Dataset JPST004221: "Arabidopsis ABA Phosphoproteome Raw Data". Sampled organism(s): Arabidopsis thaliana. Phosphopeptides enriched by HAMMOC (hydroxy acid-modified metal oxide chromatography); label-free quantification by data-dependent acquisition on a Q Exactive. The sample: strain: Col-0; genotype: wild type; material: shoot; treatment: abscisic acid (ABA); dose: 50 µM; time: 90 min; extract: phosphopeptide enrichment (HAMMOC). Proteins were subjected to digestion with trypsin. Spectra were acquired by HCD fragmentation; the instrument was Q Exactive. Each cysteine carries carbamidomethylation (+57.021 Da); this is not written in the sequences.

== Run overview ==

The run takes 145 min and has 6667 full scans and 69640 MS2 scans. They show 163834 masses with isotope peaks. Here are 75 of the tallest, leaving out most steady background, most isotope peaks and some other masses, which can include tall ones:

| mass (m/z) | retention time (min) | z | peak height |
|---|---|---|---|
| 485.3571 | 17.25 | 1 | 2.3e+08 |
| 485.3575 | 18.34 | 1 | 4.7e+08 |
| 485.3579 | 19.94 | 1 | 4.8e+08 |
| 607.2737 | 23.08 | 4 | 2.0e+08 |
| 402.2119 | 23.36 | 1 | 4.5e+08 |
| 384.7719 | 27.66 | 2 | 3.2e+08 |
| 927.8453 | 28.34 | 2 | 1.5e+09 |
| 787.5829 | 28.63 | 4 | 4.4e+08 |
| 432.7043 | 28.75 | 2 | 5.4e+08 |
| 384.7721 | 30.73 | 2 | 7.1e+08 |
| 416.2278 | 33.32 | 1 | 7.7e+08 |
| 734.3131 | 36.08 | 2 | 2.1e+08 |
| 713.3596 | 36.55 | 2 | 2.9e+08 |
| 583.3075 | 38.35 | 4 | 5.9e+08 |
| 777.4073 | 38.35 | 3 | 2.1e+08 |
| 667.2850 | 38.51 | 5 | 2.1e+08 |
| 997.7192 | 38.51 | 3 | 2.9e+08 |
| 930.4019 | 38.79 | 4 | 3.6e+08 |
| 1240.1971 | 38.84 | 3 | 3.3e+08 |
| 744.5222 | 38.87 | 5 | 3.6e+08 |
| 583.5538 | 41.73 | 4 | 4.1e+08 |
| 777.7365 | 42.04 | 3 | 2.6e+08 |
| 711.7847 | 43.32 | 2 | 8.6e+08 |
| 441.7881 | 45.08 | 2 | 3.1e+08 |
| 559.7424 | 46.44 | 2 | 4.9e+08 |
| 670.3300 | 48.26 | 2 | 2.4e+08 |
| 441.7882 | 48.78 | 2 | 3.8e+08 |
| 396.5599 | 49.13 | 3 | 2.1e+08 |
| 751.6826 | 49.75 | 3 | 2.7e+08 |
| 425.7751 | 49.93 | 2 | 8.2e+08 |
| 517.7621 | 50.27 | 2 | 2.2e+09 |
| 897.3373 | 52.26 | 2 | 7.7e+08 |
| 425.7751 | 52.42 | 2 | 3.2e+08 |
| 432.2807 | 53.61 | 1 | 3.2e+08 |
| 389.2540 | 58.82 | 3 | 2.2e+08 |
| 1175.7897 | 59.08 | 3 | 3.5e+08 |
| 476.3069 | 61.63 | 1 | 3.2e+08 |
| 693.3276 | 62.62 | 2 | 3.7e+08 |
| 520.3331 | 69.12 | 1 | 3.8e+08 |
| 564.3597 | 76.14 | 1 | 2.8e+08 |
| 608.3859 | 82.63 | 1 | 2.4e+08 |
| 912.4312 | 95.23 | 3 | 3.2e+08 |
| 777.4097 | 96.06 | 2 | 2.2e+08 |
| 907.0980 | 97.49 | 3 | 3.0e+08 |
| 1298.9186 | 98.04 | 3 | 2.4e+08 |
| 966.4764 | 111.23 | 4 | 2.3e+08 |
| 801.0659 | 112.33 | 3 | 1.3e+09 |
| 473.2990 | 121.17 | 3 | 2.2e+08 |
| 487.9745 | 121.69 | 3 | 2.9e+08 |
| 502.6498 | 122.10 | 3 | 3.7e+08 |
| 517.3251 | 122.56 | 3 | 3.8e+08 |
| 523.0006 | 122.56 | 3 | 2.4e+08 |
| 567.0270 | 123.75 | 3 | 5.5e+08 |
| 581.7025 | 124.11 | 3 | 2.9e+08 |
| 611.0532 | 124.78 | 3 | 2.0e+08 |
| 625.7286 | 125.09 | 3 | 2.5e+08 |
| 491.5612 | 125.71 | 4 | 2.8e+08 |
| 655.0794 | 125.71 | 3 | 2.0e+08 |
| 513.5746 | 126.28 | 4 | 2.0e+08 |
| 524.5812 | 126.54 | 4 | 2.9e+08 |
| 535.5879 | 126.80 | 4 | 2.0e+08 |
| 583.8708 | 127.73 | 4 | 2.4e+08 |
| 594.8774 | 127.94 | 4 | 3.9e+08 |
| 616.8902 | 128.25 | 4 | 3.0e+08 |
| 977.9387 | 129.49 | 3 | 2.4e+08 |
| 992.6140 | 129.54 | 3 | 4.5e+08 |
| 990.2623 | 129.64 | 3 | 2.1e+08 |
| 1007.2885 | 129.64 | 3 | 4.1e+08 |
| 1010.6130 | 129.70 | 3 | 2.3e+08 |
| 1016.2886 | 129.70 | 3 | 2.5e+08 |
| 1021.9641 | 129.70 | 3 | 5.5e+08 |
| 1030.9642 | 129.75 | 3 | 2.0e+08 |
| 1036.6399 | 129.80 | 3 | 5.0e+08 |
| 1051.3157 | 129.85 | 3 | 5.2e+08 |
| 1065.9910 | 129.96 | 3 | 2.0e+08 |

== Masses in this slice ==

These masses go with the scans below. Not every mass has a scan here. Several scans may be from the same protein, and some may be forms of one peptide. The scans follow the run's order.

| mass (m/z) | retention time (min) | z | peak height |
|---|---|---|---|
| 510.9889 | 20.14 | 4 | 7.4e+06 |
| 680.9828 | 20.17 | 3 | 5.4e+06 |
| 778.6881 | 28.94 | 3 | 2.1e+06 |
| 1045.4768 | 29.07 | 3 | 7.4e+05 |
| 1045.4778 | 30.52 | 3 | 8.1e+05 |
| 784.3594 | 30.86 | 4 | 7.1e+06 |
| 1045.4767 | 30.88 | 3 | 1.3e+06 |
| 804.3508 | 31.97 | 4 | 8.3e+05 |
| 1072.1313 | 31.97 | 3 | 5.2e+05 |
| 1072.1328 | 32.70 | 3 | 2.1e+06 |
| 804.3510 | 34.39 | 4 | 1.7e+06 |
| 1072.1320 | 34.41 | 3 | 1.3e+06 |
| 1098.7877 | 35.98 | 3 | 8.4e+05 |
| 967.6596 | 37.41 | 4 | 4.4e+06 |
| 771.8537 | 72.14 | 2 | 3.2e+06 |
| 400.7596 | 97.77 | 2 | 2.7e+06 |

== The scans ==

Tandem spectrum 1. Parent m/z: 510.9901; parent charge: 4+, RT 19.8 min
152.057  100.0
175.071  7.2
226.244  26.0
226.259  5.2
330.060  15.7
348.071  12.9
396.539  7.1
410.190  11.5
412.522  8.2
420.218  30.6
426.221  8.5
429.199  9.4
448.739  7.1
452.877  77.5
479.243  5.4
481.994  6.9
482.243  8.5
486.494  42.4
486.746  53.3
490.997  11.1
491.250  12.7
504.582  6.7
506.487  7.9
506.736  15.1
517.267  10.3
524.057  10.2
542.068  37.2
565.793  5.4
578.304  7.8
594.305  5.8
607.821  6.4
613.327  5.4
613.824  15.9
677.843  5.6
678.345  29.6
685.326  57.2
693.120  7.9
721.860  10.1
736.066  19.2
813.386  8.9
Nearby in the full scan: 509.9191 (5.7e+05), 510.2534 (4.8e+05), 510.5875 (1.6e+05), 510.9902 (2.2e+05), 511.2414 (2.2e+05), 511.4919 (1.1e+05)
Putative IDs:
#1 STRPQDAGPHARPPSS(+79.97)SGR (very weak, 35%)
#2 STRPQDAGPHARPPSSS(+79.97)GR (very weak, 35%)
#3 STRPQDAGPHARPPS(+79.97)SSGR (very weak, 20%)
Same sequence; the site is what is uncertain.
From: Protein MODIFIER OF SNC1 1 (MOS1, Q9SB63)
Ions assigned for the first candidate: 410.190 [y11³⁺]; 429.199 [y12³⁺]; 448.739 [y9-H3PO4²⁺]; 452.877 [y13³⁺]; 486.494 [p-H3PO4⁴⁺]; 486.746 [p-H3PO4⁴⁺ isotope]; 506.487 [p-H2O⁴⁺]; 506.736 [p-NH3⁴⁺]; 517.267 [y10-H3PO4²⁺]; 565.793 [y11-H3PO4²⁺]; 594.305 [y12-H3PO4²⁺]; 685.326 [b6]; 813.386 [b8]

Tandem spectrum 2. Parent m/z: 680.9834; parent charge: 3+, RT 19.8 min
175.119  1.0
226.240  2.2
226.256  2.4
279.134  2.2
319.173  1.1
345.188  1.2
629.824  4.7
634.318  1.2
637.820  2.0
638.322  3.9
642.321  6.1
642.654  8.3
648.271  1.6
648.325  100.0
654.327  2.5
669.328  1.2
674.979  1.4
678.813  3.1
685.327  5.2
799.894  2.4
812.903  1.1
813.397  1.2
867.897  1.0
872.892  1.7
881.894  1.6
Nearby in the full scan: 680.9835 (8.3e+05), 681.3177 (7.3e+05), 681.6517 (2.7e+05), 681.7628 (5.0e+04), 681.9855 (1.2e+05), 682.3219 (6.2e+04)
Putative IDs:
#1 STRPQDAGPHARPPSS(+79.97)SGR (weak, 55%)
#2 STRPQDAGPHARPPS(+79.97)SSGR (very weak, 30%)
Same sequence; the site is what is uncertain.
From: Protein MODIFIER OF SNC1 1 (MOS1, Q9SB63)
Ions assigned for the first candidate: 175.119 [y1]; 319.173 [y3]; 345.188 [b3]; 629.824 [y13-H3PO4²⁺]; 637.820 [b12²⁺]; 648.325 [p-H3PO4³⁺]; 669.328 [y7-H3PO4]; 674.979 [p-H2O³⁺]; 678.813 [y13²⁺]; 685.327 [b6]; 799.894 [y16-H3PO4²⁺]; 812.903 [b16-H3PO4²⁺]

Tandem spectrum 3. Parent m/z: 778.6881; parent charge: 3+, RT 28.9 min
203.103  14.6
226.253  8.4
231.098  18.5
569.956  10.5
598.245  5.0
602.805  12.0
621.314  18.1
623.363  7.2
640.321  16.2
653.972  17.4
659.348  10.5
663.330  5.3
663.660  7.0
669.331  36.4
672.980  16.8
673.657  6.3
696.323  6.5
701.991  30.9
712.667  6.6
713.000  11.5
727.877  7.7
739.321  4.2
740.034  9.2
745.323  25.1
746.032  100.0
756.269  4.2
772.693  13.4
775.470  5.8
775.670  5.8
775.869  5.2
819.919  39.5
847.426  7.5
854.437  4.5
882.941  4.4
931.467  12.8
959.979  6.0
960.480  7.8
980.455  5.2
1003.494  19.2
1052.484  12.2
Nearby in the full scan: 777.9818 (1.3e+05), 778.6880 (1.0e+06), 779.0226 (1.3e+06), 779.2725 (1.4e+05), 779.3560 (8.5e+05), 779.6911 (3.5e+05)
Putative IDs:
#1 TESGPGS(+79.97)PSHLSNRPSSGGSVTR (very strong, 99%)
From: Protein MODIFIER OF SNC1 1 (MOS1, Q9SB63)
Ions assigned: 203.103 [a2]; 231.098 [b2]; 598.245 [b7-H3PO4]; 602.805 [y12²⁺]; 659.348 [y13²⁺]; 672.980 [y20³⁺]; 701.991 [y21³⁺]; 727.877 [y14²⁺]; 746.032 [p-H3PO4³⁺]; 819.919 [y16²⁺]; 847.426 [y9]; 854.437 [y17-H3PO4²⁺]; 882.941 [y18-H3PO4²⁺]; 931.467 [y19-H3PO4²⁺]; 959.979 [y20-H3PO4²⁺]; 960.480 [y20-H3PO4²⁺ isotope]; 980.455 [y19²⁺]; 1003.494 [y21-H3PO4²⁺]; 1052.484 [y21²⁺]

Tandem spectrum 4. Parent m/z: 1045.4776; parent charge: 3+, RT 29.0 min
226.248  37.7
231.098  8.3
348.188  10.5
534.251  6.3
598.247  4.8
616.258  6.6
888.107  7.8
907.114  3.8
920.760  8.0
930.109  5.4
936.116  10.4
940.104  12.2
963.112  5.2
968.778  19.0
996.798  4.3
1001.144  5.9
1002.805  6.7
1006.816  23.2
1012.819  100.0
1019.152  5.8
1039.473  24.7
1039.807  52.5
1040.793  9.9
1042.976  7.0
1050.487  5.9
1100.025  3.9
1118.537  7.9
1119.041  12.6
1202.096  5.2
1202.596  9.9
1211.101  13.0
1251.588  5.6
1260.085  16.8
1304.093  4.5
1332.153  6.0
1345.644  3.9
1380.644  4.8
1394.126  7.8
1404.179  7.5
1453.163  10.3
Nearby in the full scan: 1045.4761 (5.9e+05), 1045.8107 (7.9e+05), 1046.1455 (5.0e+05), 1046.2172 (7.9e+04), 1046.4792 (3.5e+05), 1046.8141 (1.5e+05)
Putative IDs:
#1 TESGPGSPSHLSNRPSSGGSVTRPS(+79.97)TADSNK (very weak, 35%)
#2 TESGPGSPSHLSNRPSSGGSVTRPST(+79.97)ADSNK (very weak, 20%)
#3 TESGPGSPSHLSNRPSSGGS(+79.97)VTRPSTADSNK (very weak, 10%)
#4 TESGPGSPSHLSNRPS(+79.97)SGGSVTRPSTADSNK (very weak, 10%)
Same sequence; the site is what is uncertain.
From: Protein MODIFIER OF SNC1 1 (MOS1, Q9SB63), if the peptide is right
Ions assigned for the first candidate: 231.098 [b2]; 348.188 [y3]; 534.251 [y5]; 598.247 [b7-H2O]; 616.258 [b7]; 968.778 [y29³⁺]; 1012.819 [p-H3PO4³⁺]; 1039.473 [p-H2O³⁺]; 1039.807 [p-NH3³⁺]; 1042.976 [y20²⁺]; 1050.487 [b11]; 1118.537 [b23²⁺]; 1119.041 [y22-H3PO4²⁺]; 1211.101 [y24-H3PO4²⁺]; 1251.588 [y24-NH3²⁺]; 1260.085 [y24²⁺]; 1380.644 [y27²⁺]; 1394.126 [b28²⁺]

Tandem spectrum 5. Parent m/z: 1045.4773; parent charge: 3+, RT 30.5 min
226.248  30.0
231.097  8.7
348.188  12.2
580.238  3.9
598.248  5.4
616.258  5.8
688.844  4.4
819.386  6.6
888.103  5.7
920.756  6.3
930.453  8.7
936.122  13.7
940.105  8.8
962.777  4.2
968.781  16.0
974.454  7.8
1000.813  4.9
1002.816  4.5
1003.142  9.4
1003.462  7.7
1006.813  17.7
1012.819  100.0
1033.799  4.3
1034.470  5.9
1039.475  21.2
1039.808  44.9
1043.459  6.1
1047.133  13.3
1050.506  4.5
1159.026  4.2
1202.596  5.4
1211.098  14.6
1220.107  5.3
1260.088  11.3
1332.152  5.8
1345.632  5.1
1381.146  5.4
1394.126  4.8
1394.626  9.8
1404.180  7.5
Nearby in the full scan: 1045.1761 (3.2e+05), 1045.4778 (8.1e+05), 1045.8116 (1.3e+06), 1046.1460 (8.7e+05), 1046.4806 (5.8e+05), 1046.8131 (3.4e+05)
Putative IDs:
#1 TESGPGSPSHLSNRPSS(+79.97)GGSVTRPSTADSNK (very weak, 20%)
#2 TESGPGSPSHLSNRPS(+79.97)SGGSVTRPSTADSNK (very weak, 10%)
#3 TESGPGSPSHLS(+79.97)NRPSSGGSVTRPSTADSNK (very weak, 10%)
#4 TESGPGSPS(+79.97)HLSNRPSSGGSVTRPSTADSNK (very weak, 10%)
Same sequence; the site is what is uncertain.
From: Protein MODIFIER OF SNC1 1 (MOS1, Q9SB63), if the peptide is right
Ions assigned for the first candidate: 231.097 [b2]; 348.188 [y3]; 598.248 [b7-H2O]; 616.258 [b7]; 688.844 [y14²⁺]; 819.386 [y8]; 968.781 [y29³⁺]; 1012.819 [p-H3PO4³⁺]; 1034.470 [y20-NH3²⁺]; 1039.475 [p-H2O³⁺]; 1039.808 [p-NH3³⁺]; 1211.098 [y24-H3PO4²⁺]; 1260.088 [y24²⁺]; 1394.126 [b28²⁺]; 1394.626 [b28²⁺ isotope]

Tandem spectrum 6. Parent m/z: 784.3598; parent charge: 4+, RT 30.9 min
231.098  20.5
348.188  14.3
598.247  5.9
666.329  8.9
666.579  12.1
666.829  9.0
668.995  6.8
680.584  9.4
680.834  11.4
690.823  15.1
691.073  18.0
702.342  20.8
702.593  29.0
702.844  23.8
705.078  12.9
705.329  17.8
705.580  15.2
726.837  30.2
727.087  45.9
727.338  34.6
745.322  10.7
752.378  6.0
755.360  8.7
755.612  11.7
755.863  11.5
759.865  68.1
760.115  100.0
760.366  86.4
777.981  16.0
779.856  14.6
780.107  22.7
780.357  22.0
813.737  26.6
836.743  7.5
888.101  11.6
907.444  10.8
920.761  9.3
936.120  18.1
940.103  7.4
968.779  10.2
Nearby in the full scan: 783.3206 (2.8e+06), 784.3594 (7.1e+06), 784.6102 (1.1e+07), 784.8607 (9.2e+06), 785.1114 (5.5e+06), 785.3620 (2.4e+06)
Putative IDs:
#1 TESGPGS(+79.97)PSHLSNRPSSGGSVTRPSTADSNK (very weak, 25%)
#2 TES(+79.97)GPGSPSHLSNRPSSGGSVTRPSTADSNK (very weak, 5%)
Same sequence; the site is what is uncertain.
From: Protein MODIFIER OF SNC1 1 (MOS1, Q9SB63), if the peptide is right
Ions assigned for the first candidate: 231.098 [b2]; 348.188 [y3]; 598.247 [b7-H3PO4]; 668.995 [y20³⁺]; 705.078 [y28⁴⁺]; 705.329 [y28⁴⁺ isotope]; 705.580 [y28⁴⁺ 2nd isotope]; 726.837 [y29⁴⁺]; 727.087 [y29⁴⁺ isotope]; 727.338 [y29⁴⁺ 2nd isotope]; 752.378 [y22³⁺]; 759.865 [p-H3PO4⁴⁺]; 760.115 [p-H3PO4⁴⁺ isotope]; 760.366 [p-H3PO4⁴⁺ 2nd isotope]; 779.856 [p-H2O⁴⁺]; 780.107 [p-NH3⁴⁺]; 780.357 [p-NH3⁴⁺ isotope]; 813.737 [y24³⁺]; 920.761 [y27³⁺]; 968.779 [y29³⁺]

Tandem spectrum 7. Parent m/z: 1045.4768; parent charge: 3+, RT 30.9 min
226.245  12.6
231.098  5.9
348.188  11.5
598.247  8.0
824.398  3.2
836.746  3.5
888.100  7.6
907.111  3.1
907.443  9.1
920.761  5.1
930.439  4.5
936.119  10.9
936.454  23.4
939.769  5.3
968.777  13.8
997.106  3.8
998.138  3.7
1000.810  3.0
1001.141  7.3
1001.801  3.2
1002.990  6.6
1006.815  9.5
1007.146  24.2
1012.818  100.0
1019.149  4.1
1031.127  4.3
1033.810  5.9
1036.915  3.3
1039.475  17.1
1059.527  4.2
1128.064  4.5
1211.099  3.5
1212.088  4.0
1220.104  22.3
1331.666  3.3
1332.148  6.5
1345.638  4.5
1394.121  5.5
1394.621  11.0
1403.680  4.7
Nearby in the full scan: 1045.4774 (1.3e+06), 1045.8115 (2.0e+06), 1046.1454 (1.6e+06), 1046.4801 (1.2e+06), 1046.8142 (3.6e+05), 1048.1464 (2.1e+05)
Against scan 3, this peptide measures about 800.37 Da heavier. Recurring here: scan 3's b2. Shifted by that mass, divided by the ion's charge: scan 3's y12²⁺ to 1002.990 (y20²⁺ here), y13²⁺ to 1059.527 (y21²⁺ here), y14²⁺ to 1128.064 (y22²⁺ here), y16²⁺ to 1220.104 (y24²⁺ here), y20³⁺ to 939.769 (y28³⁺ here).
Putative IDs:
#1 TESGPGS(+79.97)PSHLSNRPSSGGSVTRPSTADSNK (moderate, 75%)
#2 TES(+79.97)GPGSPSHLSNRPSSGGSVTRPSTADSNK (very weak, 15%)
Same sequence; the site is what is uncertain.
From: Protein MODIFIER OF SNC1 1 (MOS1, Q9SB63)
Ions assigned for the first candidate: 231.098 [b2]; 348.188 [y3]; 598.247 [b7-H3PO4]; 824.398 [y17²⁺]; 939.769 [y28³⁺]; 968.777 [y29³⁺]; 1002.990 [y20²⁺]; 1012.818 [p-H3PO4³⁺]; 1039.475 [p-H2O³⁺]; 1059.527 [y21²⁺]; 1128.064 [y22²⁺]; 1211.099 [y24-H2O²⁺]; 1220.104 [y24²⁺]; 1394.121 [b28²⁺]; 1394.621 [b28²⁺ isotope]; 1403.680 [y29-H3PO4²⁺]

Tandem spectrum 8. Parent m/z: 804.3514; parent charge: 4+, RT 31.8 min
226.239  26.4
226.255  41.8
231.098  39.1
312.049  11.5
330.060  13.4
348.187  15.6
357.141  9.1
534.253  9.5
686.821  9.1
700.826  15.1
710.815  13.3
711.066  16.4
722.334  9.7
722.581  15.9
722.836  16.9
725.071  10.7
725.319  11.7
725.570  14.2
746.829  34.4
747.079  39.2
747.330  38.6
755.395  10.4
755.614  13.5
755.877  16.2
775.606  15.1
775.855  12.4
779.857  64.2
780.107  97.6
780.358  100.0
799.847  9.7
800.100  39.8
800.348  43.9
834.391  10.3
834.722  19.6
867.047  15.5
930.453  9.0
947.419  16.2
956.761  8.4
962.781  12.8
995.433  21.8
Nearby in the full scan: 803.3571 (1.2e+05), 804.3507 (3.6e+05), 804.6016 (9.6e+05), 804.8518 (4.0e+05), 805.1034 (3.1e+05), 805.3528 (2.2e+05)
Putative IDs: none found

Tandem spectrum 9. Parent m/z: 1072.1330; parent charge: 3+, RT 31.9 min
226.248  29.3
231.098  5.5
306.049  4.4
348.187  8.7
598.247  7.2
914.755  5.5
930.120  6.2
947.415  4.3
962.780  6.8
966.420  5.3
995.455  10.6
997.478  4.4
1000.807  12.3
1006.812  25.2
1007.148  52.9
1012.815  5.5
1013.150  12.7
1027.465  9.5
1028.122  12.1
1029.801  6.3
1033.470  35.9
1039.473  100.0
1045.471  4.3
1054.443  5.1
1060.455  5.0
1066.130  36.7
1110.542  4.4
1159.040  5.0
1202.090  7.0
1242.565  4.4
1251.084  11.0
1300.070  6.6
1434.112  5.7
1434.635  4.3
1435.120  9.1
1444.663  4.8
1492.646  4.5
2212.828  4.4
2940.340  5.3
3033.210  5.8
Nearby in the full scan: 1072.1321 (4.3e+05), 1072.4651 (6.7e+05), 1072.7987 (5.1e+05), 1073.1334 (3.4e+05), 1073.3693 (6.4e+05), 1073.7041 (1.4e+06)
Putative IDs: no reliable match

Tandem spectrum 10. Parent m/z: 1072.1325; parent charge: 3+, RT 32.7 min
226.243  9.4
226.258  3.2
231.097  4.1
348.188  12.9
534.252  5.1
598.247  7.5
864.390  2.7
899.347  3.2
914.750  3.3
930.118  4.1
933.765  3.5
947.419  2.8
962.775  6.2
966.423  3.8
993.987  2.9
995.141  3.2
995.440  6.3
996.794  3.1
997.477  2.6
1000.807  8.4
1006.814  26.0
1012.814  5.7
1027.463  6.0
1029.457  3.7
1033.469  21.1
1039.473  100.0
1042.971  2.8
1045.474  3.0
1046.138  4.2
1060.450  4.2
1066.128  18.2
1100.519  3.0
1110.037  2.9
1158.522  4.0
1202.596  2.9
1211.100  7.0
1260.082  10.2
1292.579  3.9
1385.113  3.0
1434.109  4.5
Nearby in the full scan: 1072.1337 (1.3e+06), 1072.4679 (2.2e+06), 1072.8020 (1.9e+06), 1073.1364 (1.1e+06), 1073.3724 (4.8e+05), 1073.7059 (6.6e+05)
Putative IDs:
#1 TESGPGS(+79.97)PSHLSNRPSSGGSVTRPS(+79.97)TADSNK (very weak, 30%)
#2 TESGPGS(+79.97)PSHLSNRPSSGGSVTRPST(+79.97)ADSNK (very weak, 15%)
#3 TES(+79.97)GPGSPSHLSNRPSSGGSVTRPS(+79.97)TADSNK (very weak, 5%)
Same sequence; the site is what is uncertain.
From: Protein MODIFIER OF SNC1 1 (MOS1, Q9SB63), if the peptide is right
Ions assigned for the first candidate: 231.097 [b2]; 348.188 [y3]; 534.252 [y5]; 598.247 [b7-H3PO4]; 864.390 [y17²⁺]; 899.347 [y8]; 966.423 [y28³⁺]; 993.987 [y20-H3PO4²⁺]; 995.440 [y29³⁺]; 1039.473 [p-H3PO4³⁺]; 1042.971 [y20²⁺]; 1066.128 [p-H2O³⁺]; 1158.522 [b23²⁺]; 1211.100 [y24-H3PO4²⁺]; 1260.082 [y24²⁺]; 1385.113 [b28-H3PO4²⁺]; 1434.109 [b28²⁺]

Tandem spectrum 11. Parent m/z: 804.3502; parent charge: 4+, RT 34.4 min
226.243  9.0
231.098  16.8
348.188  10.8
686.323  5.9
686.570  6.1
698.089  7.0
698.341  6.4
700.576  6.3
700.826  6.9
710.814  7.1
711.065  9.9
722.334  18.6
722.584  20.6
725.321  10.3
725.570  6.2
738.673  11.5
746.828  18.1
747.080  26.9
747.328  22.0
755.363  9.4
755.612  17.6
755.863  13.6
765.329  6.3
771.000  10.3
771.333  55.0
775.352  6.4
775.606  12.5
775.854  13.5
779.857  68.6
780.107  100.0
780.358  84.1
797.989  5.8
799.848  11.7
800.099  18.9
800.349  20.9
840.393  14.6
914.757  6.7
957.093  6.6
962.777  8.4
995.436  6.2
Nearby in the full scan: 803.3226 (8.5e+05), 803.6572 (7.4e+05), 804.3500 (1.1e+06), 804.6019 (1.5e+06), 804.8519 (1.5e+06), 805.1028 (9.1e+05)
Putative IDs: unknown

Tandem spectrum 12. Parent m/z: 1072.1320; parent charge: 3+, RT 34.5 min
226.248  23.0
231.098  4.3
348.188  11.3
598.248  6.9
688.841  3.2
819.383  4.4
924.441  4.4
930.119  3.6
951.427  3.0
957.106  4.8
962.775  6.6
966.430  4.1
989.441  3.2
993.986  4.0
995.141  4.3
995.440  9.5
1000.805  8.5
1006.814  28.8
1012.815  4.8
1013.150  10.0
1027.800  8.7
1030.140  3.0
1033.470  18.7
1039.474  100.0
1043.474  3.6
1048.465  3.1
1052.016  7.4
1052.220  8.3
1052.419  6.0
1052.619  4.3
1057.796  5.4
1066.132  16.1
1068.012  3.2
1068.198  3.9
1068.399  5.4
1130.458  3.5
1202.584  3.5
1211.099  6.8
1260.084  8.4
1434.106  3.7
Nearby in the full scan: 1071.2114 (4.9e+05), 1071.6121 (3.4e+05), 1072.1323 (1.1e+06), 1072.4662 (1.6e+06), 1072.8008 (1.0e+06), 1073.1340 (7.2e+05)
Putative IDs:
#1 TESGPGS(+79.97)PSHLSNRPSS(+79.97)GGSVTRPSTADSNK (very weak, 15%)
#2 TESGPGS(+79.97)PSHLS(+79.97)NRPSSGGSVTRPSTADSNK (very weak, 15%)
#3 TESGPGS(+79.97)PSHLSNRPS(+79.97)SGGSVTRPSTADSNK (very weak, 15%)
Same sequence; the site is what is uncertain.
From: Protein MODIFIER OF SNC1 1 (MOS1, Q9SB63), if the peptide is right
Ions assigned for the first candidate: 231.098 [b2]; 348.188 [y3]; 598.248 [b7-H3PO4]; 688.841 [y14²⁺]; 819.383 [y8]; 966.430 [y28³⁺]; 993.986 [y20-H3PO4²⁺]; 995.440 [y29³⁺]; 1039.474 [p-H3PO4³⁺]; 1066.132 [p-H2O³⁺]; 1130.458 [b11]; 1211.099 [y24-H3PO4²⁺]; 1260.084 [y24²⁺]; 1434.106 [b28²⁺]

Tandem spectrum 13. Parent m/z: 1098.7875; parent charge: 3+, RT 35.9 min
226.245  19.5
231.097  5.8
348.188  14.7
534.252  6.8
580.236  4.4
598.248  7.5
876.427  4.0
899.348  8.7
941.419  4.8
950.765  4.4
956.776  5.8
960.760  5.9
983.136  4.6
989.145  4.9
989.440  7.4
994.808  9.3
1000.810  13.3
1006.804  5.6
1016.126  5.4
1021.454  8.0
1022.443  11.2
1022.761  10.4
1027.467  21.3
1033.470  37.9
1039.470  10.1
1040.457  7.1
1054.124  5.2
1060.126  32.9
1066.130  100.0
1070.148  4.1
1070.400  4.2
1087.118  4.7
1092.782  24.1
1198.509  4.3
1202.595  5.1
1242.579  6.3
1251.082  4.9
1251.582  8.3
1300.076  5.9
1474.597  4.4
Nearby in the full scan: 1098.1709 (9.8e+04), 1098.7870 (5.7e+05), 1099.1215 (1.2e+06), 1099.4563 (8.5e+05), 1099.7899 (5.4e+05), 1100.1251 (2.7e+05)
Putative IDs:
#1 TESGPGS(+79.97)PSHLSNRPS(+79.97)SGGSVTRPS(+79.97)TADSNK (very weak, 25%)
#2 TES(+79.97)GPGSPS(+79.97)HLSNRPSSGGSVTRPS(+79.97)TADSNK (very weak, 5%)
#3 TES(+79.97)GPGSPSHLS(+79.97)NRPSSGGSVTRPS(+79.97)TADSNK (very weak, 5%)
#4 TES(+79.97)GPGSPSHLSNRPS(+79.97)SGGSVTRPS(+79.97)TADSNK (very weak, 5%)
Same sequence; the site is what is uncertain.
From: Protein MODIFIER OF SNC1 1 (MOS1, Q9SB63), if the peptide is right
Ions assigned for the first candidate: 231.097 [b2]; 348.188 [y3]; 534.252 [y5]; 598.248 [b7-H3PO4]; 899.348 [y8]; 1066.130 [p-H3PO4³⁺]; 1092.782 [p-H2O³⁺]; 1198.509 [b23²⁺]; 1251.082 [y24-H3PO4²⁺]; 1251.582 [y24-H3PO4²⁺ isotope]; 1300.076 [y24²⁺]

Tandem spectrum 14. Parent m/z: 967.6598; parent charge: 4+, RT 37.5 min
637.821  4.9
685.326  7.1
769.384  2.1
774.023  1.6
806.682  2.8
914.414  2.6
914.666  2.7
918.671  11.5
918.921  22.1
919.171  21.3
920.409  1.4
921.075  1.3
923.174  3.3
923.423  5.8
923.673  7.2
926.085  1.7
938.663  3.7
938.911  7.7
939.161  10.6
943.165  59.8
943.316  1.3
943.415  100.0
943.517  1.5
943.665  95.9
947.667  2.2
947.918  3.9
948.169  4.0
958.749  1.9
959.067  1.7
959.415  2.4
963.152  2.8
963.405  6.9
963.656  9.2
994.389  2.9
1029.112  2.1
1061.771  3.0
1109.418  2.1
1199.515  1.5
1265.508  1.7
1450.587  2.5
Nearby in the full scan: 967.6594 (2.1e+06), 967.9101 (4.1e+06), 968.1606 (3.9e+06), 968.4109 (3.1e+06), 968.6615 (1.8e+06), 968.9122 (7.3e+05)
Putative IDs:
#1 STRPQDAGPHARPPS(+79.97)SSGRS(+79.97)VEGQGVDCTEEANDR (very weak, 15%)
#2 STRPQDAGPHARPPS(+79.97)S(+79.97)SGRSVEGQGVDCTEEANDR (very weak, 15%)
#3 STRPQDAGPHARPPS(+79.97)SS(+79.97)GRSVEGQGVDCTEEANDR (very weak, 15%)
#4 STRPQDAGPHARPPSS(+79.97)SGRS(+79.97)VEGQGVDCTEEANDR (very weak, 5%)
Same sequence; the site is what is uncertain.
From: Protein MODIFIER OF SNC1 1 (MOS1, Q9SB63), if the peptide is right
Ions assigned for the first candidate: 637.821 [b12²⁺]; 685.326 [b6]; 769.384 [b15-H3PO4²⁺]; 806.682 [b22³⁺]; 920.409 [b26³⁺]; 943.165 [p-H3PO4⁴⁺]; 943.415 [p-H3PO4⁴⁺ isotope]; 943.665 [p-H3PO4⁴⁺ 2nd isotope]; 958.749 [b27³⁺]; 963.152 [p-H2O⁴⁺]; 963.405 [p-NH3⁴⁺]; 963.656 [p-NH3⁴⁺ isotope]; 994.389 [y8]; 1061.771 [y29³⁺]; 1109.418 [y9]; 1265.508 [y11]; 1450.587 [y13]

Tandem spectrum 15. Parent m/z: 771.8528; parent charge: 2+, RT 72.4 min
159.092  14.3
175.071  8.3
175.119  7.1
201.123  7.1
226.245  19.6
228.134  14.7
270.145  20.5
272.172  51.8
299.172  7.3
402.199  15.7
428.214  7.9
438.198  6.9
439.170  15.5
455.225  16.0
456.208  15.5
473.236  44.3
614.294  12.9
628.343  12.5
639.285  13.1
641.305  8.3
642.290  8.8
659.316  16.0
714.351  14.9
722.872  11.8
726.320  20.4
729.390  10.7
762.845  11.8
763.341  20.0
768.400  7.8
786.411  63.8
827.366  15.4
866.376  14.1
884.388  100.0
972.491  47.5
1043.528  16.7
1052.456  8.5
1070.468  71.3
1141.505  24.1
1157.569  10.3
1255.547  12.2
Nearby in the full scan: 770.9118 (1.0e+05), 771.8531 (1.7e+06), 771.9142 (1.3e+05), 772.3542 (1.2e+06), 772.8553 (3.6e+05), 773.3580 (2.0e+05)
Putative IDs:
#1 SSLNAWGTSSLS(+79.97)PR (very strong, 98%)
From: Protein MODIFIER OF SNC1 1 (MOS1, Q9SB63)
Ions assigned: 159.092 [imm. W]; 175.071 [b2]; 175.119 [y1]; 201.123 [int. SL]; 228.134 [int. LN]; 270.145 [b3-H2O]; 272.172 [y2]; 299.172 [int. LNA]; 402.199 [b4]; 439.170 [y3]; 455.225 [b5-H2O]; 456.208 [b5-NH3]; 473.236 [b5]; 628.343 [y6-H3PO4]; 639.285 [y5]; 641.305 [b6-H2O]; 642.290 [b6-NH3]; 659.316 [b6]; 726.320 [y6]; 729.390 [y7-H3PO4]; 762.845 [p-H2O²⁺]; 763.341 [p-NH3²⁺]; 786.411 [y8-H3PO4]; 827.366 [y7]; 866.376 [y8-H2O]; 884.388 [y8]; 972.491 [y9-H3PO4]; 1043.528 [y10-H3PO4]; 1052.456 [y9-H2O]; 1070.468 [y9]; 1141.505 [y10]; 1157.569 [y11-H3PO4]; 1255.547 [y11]

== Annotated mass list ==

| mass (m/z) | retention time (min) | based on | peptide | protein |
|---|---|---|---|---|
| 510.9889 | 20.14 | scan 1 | STRPQDAGPHARPPSS(+79.97)SGR (site uncertain) | MOS1 |
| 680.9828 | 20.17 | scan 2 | STRPQDAGPHARPPSS(+79.97)SGR (site uncertain) | MOS1 |
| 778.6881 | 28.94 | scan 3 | TESGPGS(+79.97)PSHLSNRPSSGGSVTR | MOS1 |
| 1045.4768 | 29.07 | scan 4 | TESGPGSPSHLSNRPSSGGSVTRPS(+79.97)TADSNK (only a guess) | MOS1, if the peptide is right |
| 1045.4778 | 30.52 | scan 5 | TESGPGSPSHLSNRPSS(+79.97)GGSVTRPSTADSNK (only a guess) | MOS1, if the peptide is right |
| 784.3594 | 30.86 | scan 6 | TESGPGS(+79.97)PSHLSNRPSSGGSVTRPSTADSNK (only a guess) | MOS1, if the peptide is right |
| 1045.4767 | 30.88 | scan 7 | TESGPGS(+79.97)PSHLSNRPSSGGSVTRPSTADSNK (site uncertain) | MOS1 |
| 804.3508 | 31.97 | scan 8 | not assigned | - |
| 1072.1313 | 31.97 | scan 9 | not assigned | - |
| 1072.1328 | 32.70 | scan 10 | TESGPGS(+79.97)PSHLSNRPSSGGSVTRPS(+79.97)TADSNK (only a guess) | MOS1, if the peptide is right |
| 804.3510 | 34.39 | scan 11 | not assigned | - |
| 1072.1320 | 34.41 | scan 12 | TESGPGS(+79.97)PSHLSNRPSS(+79.97)GGSVTRPSTADSNK (only a guess) | MOS1, if the peptide is right |
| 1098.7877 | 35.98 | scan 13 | TESGPGS(+79.97)PSHLSNRPS(+79.97)SGGSVTRPS(+79.97)TADSNK (only a guess) | MOS1, if the peptide is right |
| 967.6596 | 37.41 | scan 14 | STRPQDAGPHARPPS(+79.97)SSGRS(+79.97)VEGQGVDCTEEANDR (only a guess) | MOS1, if the peptide is right |
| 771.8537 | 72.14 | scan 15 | SSLNAWGTSSLS(+79.97)PR | MOS1 |
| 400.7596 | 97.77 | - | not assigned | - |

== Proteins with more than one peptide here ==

- Scans 1, 2, 3, 7 and 15: 4 peptides of Protein MODIFIER OF SNC1 1 (MOS1, Q9SB63). These scans cover residues 61-105 and 205-223 of its 1412 residues. Scans 4, 5, 6, 10, 12, 13 and 14 may belong here too.